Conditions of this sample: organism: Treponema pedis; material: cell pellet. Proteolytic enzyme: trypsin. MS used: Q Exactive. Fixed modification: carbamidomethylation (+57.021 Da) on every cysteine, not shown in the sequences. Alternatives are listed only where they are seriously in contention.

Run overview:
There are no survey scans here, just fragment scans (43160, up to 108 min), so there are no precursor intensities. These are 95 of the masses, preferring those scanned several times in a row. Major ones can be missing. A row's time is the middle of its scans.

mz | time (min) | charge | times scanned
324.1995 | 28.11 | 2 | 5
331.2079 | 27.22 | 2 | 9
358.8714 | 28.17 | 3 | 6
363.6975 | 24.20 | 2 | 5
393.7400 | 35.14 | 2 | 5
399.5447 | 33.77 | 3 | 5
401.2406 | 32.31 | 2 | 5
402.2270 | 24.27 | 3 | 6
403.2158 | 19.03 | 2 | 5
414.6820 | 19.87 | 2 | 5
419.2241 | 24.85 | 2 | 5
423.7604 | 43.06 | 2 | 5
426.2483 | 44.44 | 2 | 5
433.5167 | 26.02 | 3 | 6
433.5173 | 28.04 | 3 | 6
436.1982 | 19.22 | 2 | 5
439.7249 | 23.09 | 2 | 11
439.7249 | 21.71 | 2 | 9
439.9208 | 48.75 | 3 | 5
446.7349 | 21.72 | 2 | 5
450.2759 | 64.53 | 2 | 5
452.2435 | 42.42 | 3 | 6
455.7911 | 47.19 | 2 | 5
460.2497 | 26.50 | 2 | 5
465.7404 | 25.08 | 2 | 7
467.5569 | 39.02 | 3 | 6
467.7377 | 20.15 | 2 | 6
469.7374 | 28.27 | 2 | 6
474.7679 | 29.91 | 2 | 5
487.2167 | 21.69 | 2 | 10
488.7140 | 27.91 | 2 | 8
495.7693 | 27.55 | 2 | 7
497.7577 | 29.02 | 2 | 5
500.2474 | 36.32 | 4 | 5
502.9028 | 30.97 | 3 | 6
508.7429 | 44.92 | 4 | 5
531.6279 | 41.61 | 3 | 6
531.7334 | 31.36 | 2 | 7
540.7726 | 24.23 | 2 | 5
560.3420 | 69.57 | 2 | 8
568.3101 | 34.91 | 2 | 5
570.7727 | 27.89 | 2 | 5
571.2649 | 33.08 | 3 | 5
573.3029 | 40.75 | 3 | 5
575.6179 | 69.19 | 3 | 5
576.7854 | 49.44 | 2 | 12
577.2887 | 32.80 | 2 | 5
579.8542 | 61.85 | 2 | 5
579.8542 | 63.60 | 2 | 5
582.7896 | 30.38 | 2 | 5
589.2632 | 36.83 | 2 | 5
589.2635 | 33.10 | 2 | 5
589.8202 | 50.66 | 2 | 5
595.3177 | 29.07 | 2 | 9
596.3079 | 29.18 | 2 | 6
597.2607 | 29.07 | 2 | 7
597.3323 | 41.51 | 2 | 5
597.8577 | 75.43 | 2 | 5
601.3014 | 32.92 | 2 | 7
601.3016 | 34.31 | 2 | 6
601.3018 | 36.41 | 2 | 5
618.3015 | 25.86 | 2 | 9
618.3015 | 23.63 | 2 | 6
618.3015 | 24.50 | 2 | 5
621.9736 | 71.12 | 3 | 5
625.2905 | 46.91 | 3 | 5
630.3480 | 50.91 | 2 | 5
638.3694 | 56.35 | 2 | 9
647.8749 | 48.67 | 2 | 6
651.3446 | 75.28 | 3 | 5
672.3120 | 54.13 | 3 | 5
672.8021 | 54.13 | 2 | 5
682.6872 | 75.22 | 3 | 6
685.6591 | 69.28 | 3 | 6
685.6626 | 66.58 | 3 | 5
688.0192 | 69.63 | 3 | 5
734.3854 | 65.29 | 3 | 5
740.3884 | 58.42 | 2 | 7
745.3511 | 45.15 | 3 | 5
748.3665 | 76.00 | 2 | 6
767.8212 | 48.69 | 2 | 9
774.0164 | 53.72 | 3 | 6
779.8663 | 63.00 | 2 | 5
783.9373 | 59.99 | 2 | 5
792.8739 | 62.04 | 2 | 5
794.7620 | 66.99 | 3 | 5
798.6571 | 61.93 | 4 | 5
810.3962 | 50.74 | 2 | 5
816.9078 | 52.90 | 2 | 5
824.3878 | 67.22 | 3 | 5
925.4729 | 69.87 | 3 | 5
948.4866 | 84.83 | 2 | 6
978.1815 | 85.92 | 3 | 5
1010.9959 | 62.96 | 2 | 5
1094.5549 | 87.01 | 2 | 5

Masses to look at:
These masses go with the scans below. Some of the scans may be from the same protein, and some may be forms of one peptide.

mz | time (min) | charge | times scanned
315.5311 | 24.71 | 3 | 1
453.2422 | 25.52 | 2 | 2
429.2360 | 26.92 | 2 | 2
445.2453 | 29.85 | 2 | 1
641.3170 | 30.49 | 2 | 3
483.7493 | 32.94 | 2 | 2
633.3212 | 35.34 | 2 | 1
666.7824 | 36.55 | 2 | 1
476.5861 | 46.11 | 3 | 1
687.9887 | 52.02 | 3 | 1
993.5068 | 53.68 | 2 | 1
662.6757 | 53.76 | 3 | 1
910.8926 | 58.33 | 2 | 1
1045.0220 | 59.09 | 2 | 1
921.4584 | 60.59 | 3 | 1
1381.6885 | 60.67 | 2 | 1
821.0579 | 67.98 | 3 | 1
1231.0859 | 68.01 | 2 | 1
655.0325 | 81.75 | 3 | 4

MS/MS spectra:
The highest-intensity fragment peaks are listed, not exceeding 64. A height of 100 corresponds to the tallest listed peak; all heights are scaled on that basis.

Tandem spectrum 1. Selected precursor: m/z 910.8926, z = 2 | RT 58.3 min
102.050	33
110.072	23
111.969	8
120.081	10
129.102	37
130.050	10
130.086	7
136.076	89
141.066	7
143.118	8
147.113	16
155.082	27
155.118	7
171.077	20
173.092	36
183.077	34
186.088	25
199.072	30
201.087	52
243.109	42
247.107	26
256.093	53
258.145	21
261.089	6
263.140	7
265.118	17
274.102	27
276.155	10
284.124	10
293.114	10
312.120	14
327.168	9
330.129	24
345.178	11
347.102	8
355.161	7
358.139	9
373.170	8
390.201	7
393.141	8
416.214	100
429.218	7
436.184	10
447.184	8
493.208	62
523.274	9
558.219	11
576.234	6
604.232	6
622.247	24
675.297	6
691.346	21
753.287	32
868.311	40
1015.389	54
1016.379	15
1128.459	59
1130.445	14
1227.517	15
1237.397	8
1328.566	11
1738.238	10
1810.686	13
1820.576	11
Fragment matches:
y(1) +K: 147.113
y(2) +E: 276.155
y(3) +C: 436.184
y(4) +G: 493.208
y(5) +E: 622.247
y(6) +M: 753.287
y(7) +D: 868.311
y(8) +F: 1015.389
y(9) +L: 1128.459
y(10) +V: 1227.517
b(2) +EA: 201.087
b(3) +E: 330.129
b(11): 1328.566
y(1)-H2O: 129.102
y(1)-NH3: 130.086
y(2)-H2O: 258.145
y(5)-H2O: 604.232
b(2)-H2O: 183.077
b(3)-H2O: 312.120
b(5)-H2O: 576.234
b(6)-H2O: 675.297
a(2): 173.092
int. YT-H2O: 247.107
int. ME: 261.089
int. YT: 265.118
int. EY: 293.114
int. EGC: 347.102
immonium F: 120.081
immonium Y: 136.076
Call: EAEYTVLFDMEGCEK
Posterior probability: 0.99

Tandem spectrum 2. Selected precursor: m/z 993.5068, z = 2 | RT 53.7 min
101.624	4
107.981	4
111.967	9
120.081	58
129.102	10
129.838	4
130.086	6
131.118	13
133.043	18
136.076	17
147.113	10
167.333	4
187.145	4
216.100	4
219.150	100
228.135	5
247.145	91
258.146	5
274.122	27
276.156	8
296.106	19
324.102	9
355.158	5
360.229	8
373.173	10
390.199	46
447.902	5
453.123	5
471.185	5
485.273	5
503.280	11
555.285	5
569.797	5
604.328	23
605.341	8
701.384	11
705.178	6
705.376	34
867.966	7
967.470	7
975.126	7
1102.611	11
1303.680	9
Fragment matches:
y(1) +K: 147.113
y(2) +E: 276.156
y(3) +N: 390.199
y(4) +I: 503.280
y(5) +T: 604.328
y(6) +T: 705.376
y(10): 1102.611
y(12) +NS: 1303.680
b(2) +FV: 247.145
b(3) +I: 360.229
y(1)-H2O: 129.102
y(1)-NH3: 130.086
y(2)-H2O: 258.146
y(3)-NH3: 373.173
y(4)-H2O: 485.273
a(2): 219.150
int. VQ: 228.135
int. IC: 274.122
int. CY-CO: 296.106
int. CY: 324.102
immonium F: 120.081
immonium C(cam): 133.043
immonium Y: 136.076
Call: FVICYNSGVQLTTINEK
Posterior probability: 0.99

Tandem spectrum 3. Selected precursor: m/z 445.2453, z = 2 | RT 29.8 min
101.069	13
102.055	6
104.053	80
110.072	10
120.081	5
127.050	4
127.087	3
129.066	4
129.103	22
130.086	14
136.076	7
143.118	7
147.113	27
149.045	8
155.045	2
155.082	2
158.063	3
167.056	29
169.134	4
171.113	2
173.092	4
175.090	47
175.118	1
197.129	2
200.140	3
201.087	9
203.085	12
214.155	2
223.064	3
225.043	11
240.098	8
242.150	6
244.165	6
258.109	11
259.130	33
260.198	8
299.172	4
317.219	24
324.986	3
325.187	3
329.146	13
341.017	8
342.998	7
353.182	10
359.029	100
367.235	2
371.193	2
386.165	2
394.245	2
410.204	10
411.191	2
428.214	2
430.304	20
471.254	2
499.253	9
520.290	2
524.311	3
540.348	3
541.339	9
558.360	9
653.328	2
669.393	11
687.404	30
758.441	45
Fragment matches:
y(1) +K: 147.113
y(2) +I: 260.198
y(3) +G: 317.219
y(4) +L: 430.304
y(5) +Q: 558.360
y(6) +E: 687.404
y(7) +A: 758.441
b(2) +MA: 203.085
y(1)-H2O: 129.103
y(1)-NH3: 130.086
y(5)-NH3: 541.339
y(6)-H2O: 669.393
a(2): 175.090
int. LG-CO: 143.118
int. LG: 171.113
int. AE-CO: 173.092
int. AE: 201.087
int. QL-CO: 214.155
int. EQ-H2O: 240.098
int. QL: 242.150
int. EQ: 258.109
int. QLG: 299.172
int. AEQ: 329.146
int. EQL-H2O: 353.182
int. EQL: 371.193
int. EQLG: 428.214
immonium E: 102.055
immonium M: 104.053
Call: MAEQLGIK
Posterior probability: 0.99

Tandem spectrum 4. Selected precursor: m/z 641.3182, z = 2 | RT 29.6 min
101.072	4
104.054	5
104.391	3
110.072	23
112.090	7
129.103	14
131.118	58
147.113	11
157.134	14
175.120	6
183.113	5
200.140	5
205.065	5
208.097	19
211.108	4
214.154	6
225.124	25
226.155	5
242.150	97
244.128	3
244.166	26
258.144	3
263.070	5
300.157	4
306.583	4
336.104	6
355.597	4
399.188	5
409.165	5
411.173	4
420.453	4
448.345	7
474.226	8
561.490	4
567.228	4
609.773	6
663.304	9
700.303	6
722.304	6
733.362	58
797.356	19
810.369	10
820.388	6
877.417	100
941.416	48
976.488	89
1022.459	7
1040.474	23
Fragment matches:
y(1) +R: 175.120
y(5): 700.303
y(6) +P: 797.356
y(6)++: 399.188
y(8) +GS: 941.416
y(9) +V: 1040.474
b(2) +LQ: 242.150
y(6)-CH4SO: 733.362
y(8)-CH4SO: 877.417
y(9)-CH4SO: 976.488
y(9)-H2O: 1022.459
b(2)-NH3: 225.124
a(2): 214.154
int. VGS: 244.128
immonium Q: 101.072
immonium M: 104.054
Call: LQVGSPTNM(ox)YR
Posterior probability: 0.99

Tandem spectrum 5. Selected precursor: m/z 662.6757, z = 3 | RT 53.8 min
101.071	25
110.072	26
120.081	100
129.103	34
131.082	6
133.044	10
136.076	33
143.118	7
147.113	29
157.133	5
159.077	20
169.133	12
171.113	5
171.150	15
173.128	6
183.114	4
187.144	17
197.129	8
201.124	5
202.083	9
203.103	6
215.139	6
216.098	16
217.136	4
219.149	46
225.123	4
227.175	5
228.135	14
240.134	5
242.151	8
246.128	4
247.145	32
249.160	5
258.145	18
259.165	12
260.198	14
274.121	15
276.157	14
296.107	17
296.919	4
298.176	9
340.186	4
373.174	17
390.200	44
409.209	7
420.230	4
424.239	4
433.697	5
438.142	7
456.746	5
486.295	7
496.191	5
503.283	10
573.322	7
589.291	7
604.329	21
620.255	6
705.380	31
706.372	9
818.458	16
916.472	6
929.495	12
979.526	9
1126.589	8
The same neutral mass as scan 2, at another charge and at about the same time. Recurring here: scan 2's b(2), y(1), y(2), y(3), y(4), y(5) and y(6).
Fragment matches:
y(1) +K: 147.113
y(2) +E: 276.157
y(3) +N: 390.200
y(4) +I: 503.283
y(5) +T: 604.329
y(6) +T: 705.380
y(7) +L: 818.458
b(2) +FV: 247.145
y(1)-H2O: 129.103
y(2)-H2O: 258.145
y(3)-NH3: 373.174
y(8)-NH3: 929.495
a(2): 219.149
int. LT-CO: 187.144
int. LT-H2O: 197.129
int. NS: 202.083
int. TT: 203.103
int. LT: 215.139
int. VQ: 228.135
int. QL: 242.151
int. IC-CO: 246.128
int. IC: 274.121
int. CYN: 438.142
immonium Q: 101.071
immonium F: 120.081
immonium C(cam): 133.044
immonium Y: 136.076
Call: FVICYNSGVQLTTINEK
Posterior probability: 0.99

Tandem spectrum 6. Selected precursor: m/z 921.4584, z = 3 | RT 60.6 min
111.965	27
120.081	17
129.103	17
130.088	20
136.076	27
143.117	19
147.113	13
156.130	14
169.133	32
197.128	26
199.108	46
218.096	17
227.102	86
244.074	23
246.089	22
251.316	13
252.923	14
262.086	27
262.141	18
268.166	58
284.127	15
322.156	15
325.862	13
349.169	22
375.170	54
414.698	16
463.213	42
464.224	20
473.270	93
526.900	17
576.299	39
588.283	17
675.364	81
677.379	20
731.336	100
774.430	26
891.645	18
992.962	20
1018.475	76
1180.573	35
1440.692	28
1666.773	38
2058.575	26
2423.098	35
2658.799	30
Fragment matches:
y(1) +K: 147.113
y(2) +D: 262.141
y(3) +S: 349.169
y(4) +N: 463.213
y(5) +I: 576.299
y(6) +V: 675.364
y(7) +V: 774.430
y(11): 1180.573
b(2) +CT: 262.086
b(3) +L: 375.170
b(6) +LEN: 731.336
y(1)-H2O: 129.103
y(1)-NH3: 130.088
b(2)-H2O: 244.074
int. PVA: 268.166
immonium Y: 136.076
Call: CTLLENPVAVPETGTGDYAVVINSDK
Posterior probability: 0.90

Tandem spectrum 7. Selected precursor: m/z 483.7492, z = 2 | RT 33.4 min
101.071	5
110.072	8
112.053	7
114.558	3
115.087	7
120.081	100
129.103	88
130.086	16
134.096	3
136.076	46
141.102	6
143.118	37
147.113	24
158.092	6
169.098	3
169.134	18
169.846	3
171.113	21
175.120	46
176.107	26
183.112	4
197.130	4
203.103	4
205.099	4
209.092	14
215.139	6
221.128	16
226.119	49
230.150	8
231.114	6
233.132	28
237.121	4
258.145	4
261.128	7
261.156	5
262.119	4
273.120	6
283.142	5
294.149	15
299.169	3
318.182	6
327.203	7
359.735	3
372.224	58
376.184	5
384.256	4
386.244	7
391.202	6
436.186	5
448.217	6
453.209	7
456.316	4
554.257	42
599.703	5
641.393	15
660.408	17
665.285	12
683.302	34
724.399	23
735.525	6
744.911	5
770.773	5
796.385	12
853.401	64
Fragment matches:
y(1) +R: 175.120
y(3) +YD: 453.209
y(4) +T: 554.257
y(5) +E: 683.302
y(6) +L: 796.385
y(7) +G: 853.401
b(2) +LG: 171.113
y(1)-NH3: 158.092
y(2)-NH3: 273.120
y(3)-NH3: 436.186
y(5)-H2O: 665.285
a(2): 143.118
immonium Y: 136.076
Call: LGLETYDR
Posterior probability: 0.90

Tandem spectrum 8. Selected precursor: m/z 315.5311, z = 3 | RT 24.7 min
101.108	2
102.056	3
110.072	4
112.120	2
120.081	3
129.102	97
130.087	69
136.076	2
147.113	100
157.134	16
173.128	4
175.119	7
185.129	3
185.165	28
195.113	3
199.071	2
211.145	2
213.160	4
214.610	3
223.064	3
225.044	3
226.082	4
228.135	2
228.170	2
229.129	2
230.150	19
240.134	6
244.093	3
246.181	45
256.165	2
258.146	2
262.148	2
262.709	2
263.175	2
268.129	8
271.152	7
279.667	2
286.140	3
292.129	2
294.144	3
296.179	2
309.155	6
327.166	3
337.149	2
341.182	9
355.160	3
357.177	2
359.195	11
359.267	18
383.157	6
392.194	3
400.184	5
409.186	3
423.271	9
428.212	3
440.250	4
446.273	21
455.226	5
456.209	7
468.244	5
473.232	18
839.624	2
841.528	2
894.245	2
Fragment matches:
y(1) +K: 147.113
y(2) +V: 246.181
y(3) +L: 359.267
b(2) +TK: 230.150
b(3) +E: 359.195
b(4) +N: 473.232
y(1)-H2O: 129.102
y(1)-NH3: 130.087
y(2)-H2O: 228.170
b(3)-H2O: 341.182
b(4)-H2O: 455.226
b(4)-NH3: 456.209
int. LV-CO: 185.165
int. LV: 213.160
int. EN-H2O: 226.082
int. NI: 228.135
int. KE-H2O: 240.134
int. EN: 244.093
int. KE: 258.146
int. ENI: 357.177
immonium K: 101.108
immonium E: 102.056
Call: TKENILVK
Posterior probability: 0.95

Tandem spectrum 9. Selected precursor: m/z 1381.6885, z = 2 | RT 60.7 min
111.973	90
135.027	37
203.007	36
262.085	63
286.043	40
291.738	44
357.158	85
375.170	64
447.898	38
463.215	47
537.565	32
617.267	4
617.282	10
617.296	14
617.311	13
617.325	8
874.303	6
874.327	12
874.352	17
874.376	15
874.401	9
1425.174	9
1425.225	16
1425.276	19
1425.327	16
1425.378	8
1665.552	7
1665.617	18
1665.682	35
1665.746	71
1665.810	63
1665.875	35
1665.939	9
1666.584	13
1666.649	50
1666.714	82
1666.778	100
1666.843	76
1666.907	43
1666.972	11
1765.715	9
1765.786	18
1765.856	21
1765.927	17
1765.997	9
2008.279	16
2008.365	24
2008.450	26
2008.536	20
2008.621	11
Same neutral mass as scan 6, in a different charge state and at about the same time. Recurring here: scan 6's b(2), b(3) and y(4).
Fragment matches:
y(4): 463.215
y(16): 1665.810
b(2) +CT: 262.085
b(3) +L: 375.170
b(5) +LE: 617.296
b(3)-H2O: 357.158
Call: CTLLENPVAVPETGTGDYAVVINSDK
Posterior probability: 0.60

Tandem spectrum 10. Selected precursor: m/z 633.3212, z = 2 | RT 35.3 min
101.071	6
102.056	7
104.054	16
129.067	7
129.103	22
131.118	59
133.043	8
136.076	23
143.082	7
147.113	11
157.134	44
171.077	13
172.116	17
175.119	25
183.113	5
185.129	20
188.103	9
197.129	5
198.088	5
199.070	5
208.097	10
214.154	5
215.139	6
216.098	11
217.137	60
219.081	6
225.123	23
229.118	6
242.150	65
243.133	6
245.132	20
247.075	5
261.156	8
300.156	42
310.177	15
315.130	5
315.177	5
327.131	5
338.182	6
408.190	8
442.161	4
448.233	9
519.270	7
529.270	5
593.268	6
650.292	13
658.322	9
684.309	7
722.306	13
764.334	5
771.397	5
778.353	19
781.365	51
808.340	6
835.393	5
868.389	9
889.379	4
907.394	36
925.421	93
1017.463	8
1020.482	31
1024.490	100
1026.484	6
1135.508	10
Compared with scan 4, this peptide measures about 15.99 Da lighter. Recurring here: scan 4's b(2) and y(1). Moved by the same mass: that scan's y(5) to 684.309, y(6) to 781.365, y(8) to 925.421, y(9) to 1024.490.
Fragment matches:
y(1) +R: 175.119
y(2) +Y: 338.182
y(5) +TNM: 684.309
y(6) +P: 781.365
y(7) +S: 868.389
y(8) +G: 925.421
y(9) +V: 1024.490
b(2) +LQ: 242.150
y(6)-NH3: 764.334
y(10)-NH3: 1135.508
b(2)-NH3: 225.123
a(2): 214.154
int. TN-CO: 188.103
int. TN-H2O: 198.088
int. TN: 216.098
immonium Q: 101.071
immonium M: 104.054
immonium Y: 136.076
Call: LQVGSPTNMYR
Posterior probability: 0.99
Likely co-fragmented peptide: MIIEQSDCIR (2+), giving b(2) 245.132, y(3) 448.233, y(5) 650.292, y(6) 778.353, y(7) 907.394, y(8) 1020.482

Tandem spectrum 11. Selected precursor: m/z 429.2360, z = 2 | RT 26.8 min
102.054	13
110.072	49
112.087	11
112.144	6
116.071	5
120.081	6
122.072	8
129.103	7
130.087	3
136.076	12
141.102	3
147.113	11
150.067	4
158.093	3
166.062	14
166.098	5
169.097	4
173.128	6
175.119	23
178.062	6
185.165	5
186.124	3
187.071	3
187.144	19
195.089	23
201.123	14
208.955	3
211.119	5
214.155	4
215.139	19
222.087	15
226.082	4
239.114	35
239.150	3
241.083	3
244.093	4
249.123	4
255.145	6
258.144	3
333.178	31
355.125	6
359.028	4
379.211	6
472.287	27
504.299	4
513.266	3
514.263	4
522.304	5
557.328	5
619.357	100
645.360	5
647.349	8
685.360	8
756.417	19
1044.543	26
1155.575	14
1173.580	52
Fragment matches:
y(1) +P: 116.071
y(4) +TVR: 472.287
y(5) +F: 619.357
y(6) +H: 756.417
b(2) +TH: 239.114
y(2)-NH3: 255.145
a(2): 211.119
immonium H: 110.072
immonium R-NH3: 112.087
immonium F: 120.081
Call: THFTVRP
Posterior probability: 0.95

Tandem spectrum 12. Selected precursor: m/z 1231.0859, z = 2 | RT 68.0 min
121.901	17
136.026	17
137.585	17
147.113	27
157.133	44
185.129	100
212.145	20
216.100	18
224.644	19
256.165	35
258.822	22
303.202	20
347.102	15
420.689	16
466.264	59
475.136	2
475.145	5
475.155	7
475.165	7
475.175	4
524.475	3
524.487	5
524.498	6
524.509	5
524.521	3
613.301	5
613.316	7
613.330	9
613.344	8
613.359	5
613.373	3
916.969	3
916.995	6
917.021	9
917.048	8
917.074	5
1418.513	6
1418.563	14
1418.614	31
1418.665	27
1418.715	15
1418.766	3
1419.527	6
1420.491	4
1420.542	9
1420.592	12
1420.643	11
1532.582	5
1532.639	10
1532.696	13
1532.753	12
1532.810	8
Fragment matches:
y(1) +K: 147.113
y(3) +GV: 303.202
y(4) +Y: 466.264
y(5) +F: 613.330
y(12): 1418.665
b(2) +AL: 185.129
b(3) +A: 256.165
a(2): 157.133
int. GCE: 347.102
Call: ALASQGCEILSCGLCLDFYGVK
Posterior probability: 0.90

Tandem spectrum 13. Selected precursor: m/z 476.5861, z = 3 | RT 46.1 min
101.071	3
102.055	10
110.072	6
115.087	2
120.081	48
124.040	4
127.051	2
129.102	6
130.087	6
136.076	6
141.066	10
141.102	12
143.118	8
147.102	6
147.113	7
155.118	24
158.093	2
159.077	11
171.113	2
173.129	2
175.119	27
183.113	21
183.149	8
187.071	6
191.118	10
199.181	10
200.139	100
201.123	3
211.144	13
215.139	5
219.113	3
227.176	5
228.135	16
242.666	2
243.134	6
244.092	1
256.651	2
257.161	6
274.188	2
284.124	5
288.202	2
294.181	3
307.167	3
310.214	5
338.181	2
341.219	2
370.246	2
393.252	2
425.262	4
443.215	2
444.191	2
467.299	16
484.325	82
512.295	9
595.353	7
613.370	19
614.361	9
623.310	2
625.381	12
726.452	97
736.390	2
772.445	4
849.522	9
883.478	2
Fragment matches:
y(1) +R: 175.119
y(2) +I: 288.202
y(3) +H: 425.262
y(4) +S: 512.295
y(4)++: 256.651
y(5) +L: 625.381
y(6) +F: 772.445
b(2) +GE: 187.071
b(3) +G: 244.092
y(1)-NH3: 158.093
y(7)-NH3: 883.478
a(2): 159.077
immonium Q: 101.071
immonium E: 102.055
immonium H: 110.072
immonium F: 120.081
Call: GEGLGNQFLSHIR
Posterior probability: 0.99

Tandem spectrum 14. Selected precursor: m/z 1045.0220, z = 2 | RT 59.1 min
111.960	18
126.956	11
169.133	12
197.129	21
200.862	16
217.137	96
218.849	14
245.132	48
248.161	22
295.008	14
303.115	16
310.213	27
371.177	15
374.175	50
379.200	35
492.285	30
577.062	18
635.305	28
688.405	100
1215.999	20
Fragment matches:
y(2) +TK: 248.161
y(3) +M: 379.200
y(4) +I: 492.285
y(6) +PV: 688.405
b(2) +MI: 245.132
b(3) +E: 374.175
a(2): 217.137
int. PV-CO: 169.133
int. PV: 197.129
int. NGM: 303.115
int. IPV: 310.213
int. CPI: 371.177
Call: MIEVNGMGQACPIPVIMTK
Posterior probability: 0.90

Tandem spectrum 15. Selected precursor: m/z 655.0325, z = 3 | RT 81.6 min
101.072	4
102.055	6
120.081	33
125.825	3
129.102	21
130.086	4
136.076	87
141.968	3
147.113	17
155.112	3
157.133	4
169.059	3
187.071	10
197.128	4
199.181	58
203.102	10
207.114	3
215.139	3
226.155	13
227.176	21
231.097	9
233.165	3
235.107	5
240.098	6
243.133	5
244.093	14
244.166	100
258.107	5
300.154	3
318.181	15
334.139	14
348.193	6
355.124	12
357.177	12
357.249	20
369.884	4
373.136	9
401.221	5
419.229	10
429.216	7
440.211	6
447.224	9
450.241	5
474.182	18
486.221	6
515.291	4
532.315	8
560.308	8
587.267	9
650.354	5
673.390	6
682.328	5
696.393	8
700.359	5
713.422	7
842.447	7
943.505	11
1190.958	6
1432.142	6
Fragment matches:
y(1) +K: 147.113
y(2) +P: 244.166
y(3) +L: 357.249
y(6) +QDI: 713.422
y(8) +TE: 943.505
b(2) +LL: 227.176
b(5) +EGF: 560.308
b(6) +I: 673.390
y(1)-H2O: 129.102
y(1)-NH3: 130.086
y(2)-H2O: 226.155
y(6)-NH3: 696.393
a(2): 199.181
a(5): 532.315
int. EG-H2O: 169.059
int. EG: 187.071
int. LT-H2O: 197.128
int. TE-CO: 203.102
int. YA-CO: 207.114
int. LT: 215.139
int. TE: 231.097
int. YA: 235.107
int. EQ-H2O: 240.098
int. LE: 243.133
int. QD: 244.093
int. EQ: 258.107
int. LEG: 300.154
int. GFI: 318.181
int. EGF: 334.139
int. IYA: 348.193
int. EQD-H2O: 355.124
int. QDI: 357.177
int. EQD: 373.136
int. LEGF: 447.224
int. TEQD: 474.182
int. EQDI: 486.221
immonium Q: 101.072
immonium E: 102.055
immonium F: 120.081
immonium Y: 136.076
Call: LLEGFIYALTEQDILPK
Posterior probability: 0.99

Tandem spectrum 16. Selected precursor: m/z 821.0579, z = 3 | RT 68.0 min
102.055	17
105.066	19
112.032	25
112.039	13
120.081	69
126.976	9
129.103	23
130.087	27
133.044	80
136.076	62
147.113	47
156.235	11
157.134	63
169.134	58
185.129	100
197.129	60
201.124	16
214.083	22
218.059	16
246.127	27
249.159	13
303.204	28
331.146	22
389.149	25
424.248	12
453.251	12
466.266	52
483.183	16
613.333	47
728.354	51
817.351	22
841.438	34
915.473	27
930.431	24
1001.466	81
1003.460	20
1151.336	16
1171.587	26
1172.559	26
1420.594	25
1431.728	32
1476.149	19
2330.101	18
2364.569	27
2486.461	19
The same neutral mass as scan 12, at another charge and at about the same time. Recurring here: that scan's b(2), y(1), y(3), y(4) and y(5).
Fragment matches:
y(1) +K: 147.113
y(3) +GV: 303.204
y(4) +Y: 466.266
y(5) +F: 613.333
y(6) +D: 728.354
y(7) +L: 841.438
y(8) +C: 1001.466
y(10) +GL: 1171.587
b(2) +AL: 185.129
b(8): 817.351
b(9) +I: 930.431
y(1)-H2O: 129.103
y(1)-NH3: 130.087
b(5)-H2O: 453.251
a(2): 157.134
int. LS: 201.124
int. GC: 218.059
int. CGL: 331.146
int. CLD: 389.149
immonium E: 102.055
immonium F: 120.081
immonium C(cam): 133.044
immonium Y: 136.076
Call: ALASQGCEILSCGLCLDFYGVK
Posterior probability: 0.99

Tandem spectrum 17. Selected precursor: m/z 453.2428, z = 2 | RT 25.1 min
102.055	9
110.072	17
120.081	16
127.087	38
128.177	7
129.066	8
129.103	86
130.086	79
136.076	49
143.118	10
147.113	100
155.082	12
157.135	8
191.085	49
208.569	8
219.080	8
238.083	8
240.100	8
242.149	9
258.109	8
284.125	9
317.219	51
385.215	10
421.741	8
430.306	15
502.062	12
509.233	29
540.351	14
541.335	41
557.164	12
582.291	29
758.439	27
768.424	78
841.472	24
Compared with scan 3, the neutral mass is about 16.00 Da heavier. Recurring here: that scan's y(1), y(3), y(4) and y(7). Shifted by that mass: scan 3's b(2) to 219.080.
Fragment matches:
y(1) +K: 147.113
y(3) +GI: 317.219
y(4) +L: 430.306
y(7) +AEQ: 758.439
b(2) +M(ox)A: 219.080
y(1)-H2O: 129.103
y(1)-NH3: 130.086
y(5)-NH3: 541.335
b(2)-CH4SO: 155.082
b(3)-CH4SO: 284.125
b(6)-CH4SO: 582.291
a(2): 191.085
int. EQ-H2O: 240.100
int. QL: 242.149
int. EQ: 258.109
immonium E: 102.055
Call: M(ox)AEQLGIK
Posterior probability: 0.99

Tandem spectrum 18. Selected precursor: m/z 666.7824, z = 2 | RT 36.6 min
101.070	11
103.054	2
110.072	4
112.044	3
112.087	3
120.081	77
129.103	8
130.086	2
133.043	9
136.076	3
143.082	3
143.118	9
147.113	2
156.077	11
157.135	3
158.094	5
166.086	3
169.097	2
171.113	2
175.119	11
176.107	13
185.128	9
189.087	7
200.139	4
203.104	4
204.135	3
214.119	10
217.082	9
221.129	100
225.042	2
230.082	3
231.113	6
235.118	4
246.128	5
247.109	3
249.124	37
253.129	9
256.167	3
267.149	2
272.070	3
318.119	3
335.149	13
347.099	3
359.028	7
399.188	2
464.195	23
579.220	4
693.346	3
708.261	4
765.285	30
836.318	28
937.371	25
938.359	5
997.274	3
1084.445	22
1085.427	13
Fragment matches:
y(1) +R: 175.119
y(2) +C: 335.149
y(3) +E: 464.195
y(4) +D: 579.220
y(5) +E: 708.261
y(6) +G: 765.285
y(7) +A: 836.318
y(8) +T: 937.371
y(9) +F: 1084.445
b(2) +TF: 249.124
y(1)-NH3: 158.094
y(2)-NH3: 318.119
b(2)-H2O: 231.113
a(2): 221.129
immonium R-NH3: 112.087
immonium F: 120.081
immonium C(cam): 133.043
Call: TFFTAGEDECR
Posterior probability: 0.99

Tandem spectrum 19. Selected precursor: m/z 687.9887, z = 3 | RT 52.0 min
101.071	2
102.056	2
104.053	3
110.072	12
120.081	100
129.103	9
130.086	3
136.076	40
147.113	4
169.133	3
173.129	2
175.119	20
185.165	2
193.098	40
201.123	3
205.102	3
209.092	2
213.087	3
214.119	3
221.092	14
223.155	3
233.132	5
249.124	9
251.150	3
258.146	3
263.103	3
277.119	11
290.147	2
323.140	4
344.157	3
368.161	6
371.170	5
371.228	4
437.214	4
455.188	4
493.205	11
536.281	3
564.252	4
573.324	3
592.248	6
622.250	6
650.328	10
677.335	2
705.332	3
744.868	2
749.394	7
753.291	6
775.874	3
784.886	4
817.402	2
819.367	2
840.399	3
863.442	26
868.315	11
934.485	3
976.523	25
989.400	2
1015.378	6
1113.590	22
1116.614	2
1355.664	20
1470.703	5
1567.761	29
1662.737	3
Against scan 1, the neutral mass is about 241.17 Da heavier. The peaks in common include scan 1's y(1), y(4), y(5), y(6), y(7) and y(8).
Fragment matches:
y(1) +K: 147.113
y(4) +GCE: 493.205
y(5) +E: 622.250
y(6) +M: 753.291
y(7) +D: 868.315
y(8) +F: 1015.378
b(3) +IKE: 371.228
b(8): 934.485
y(1)-H2O: 129.103
y(1)-NH3: 130.086
y(2)-H2O: 258.146
b(7)-H2O: 817.402
immonium E: 102.056
immonium M: 104.053
immonium F: 120.081
immonium Y: 136.076
Call: IKEAEYTVLFDMEGCEK
Posterior probability: 0.99
Likely co-fragmented peptide: GYFEPDGGQHLNVNVFDR (3+), giving y(1) 175.119, b(2) 221.092, y(2) 290.147, b(3) 368.161, y(3) 437.214, y(4) 536.281, y(5) 650.328, y(6) 749.394, y(8) 976.523, y(13) 1470.703, y(14) 1567.761

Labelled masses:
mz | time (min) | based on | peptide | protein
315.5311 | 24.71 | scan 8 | TKENILVK | SirA family protein (S6A8E5)
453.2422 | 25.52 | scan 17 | M(ox)AEQLGIK | SirA family protein (S6A8E5)
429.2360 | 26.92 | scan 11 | THFTVRP | SirA family protein (S6A8E5)
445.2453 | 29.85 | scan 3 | MAEQLGIK | SirA family protein (S6A8E5)
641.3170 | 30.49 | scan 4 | LQVGSPTNM(ox)YR | SirA family protein (S6A8E5)
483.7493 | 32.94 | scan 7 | LGLETYDR | a variant or close relative of ruvB
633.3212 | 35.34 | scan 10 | LQVGSPTNMYR | SirA family protein (S6A8E5)
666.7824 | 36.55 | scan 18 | TFFTAGEDECR | ychF
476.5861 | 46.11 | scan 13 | GEGLGNQFLSHIR | ychF
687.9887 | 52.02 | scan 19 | IKEAEYTVLFDMEGCEK | SirA family protein (S6A8E5)
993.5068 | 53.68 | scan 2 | FVICYNSGVQLTTINEK | SirA family protein (S6A8E5)
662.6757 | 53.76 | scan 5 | FVICYNSGVQLTTINEK | SirA family protein (S6A8E5)
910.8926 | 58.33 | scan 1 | EAEYTVLFDMEGCEK | SirA family protein (S6A8E5)
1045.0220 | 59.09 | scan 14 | MIEVNGMGQACPIPVIMTK | SirA family protein (S6A8E5)
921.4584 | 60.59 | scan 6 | CTLLENPVAVPETGTGDYAVVINSDK | SirA family protein (S6A8E5)
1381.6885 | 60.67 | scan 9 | CTLLENPVAVPETGTGDYAVVINSDK (uncertain) | SirA family protein (S6A8E5), if the peptide is right
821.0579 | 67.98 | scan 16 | ALASQGCEILSCGLCLDFYGVK | SirA family protein (S6A8E5)
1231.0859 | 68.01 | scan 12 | ALASQGCEILSCGLCLDFYGVK | SirA family protein (S6A8E5)
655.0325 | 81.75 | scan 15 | LLEGFIYALTEQDILPK | SirA family protein (S6A8E5)

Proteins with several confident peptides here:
- Scans 1, 2, 3, 4, 5, 6, 8, 10, 11, 12, 14, 15, 16, 17 and 19: 11 peptides of SirA family protein (TPE_1194, S6A8E5, Treponema pedis). These scans cover residues 1-19, 27-34, 47-54, 60-102, 114-147, 154-175, 178-188 and 195-201 of its 201 residues. Scan 9 may belong here too.
- Scans 13 and 18: 2 peptides of Ribosome-binding ATPase YchF (ychF, A0A7H8VQD1, Treponema phagedenis). These scans cover residues 83-95 and 286-296 of its 368 residues.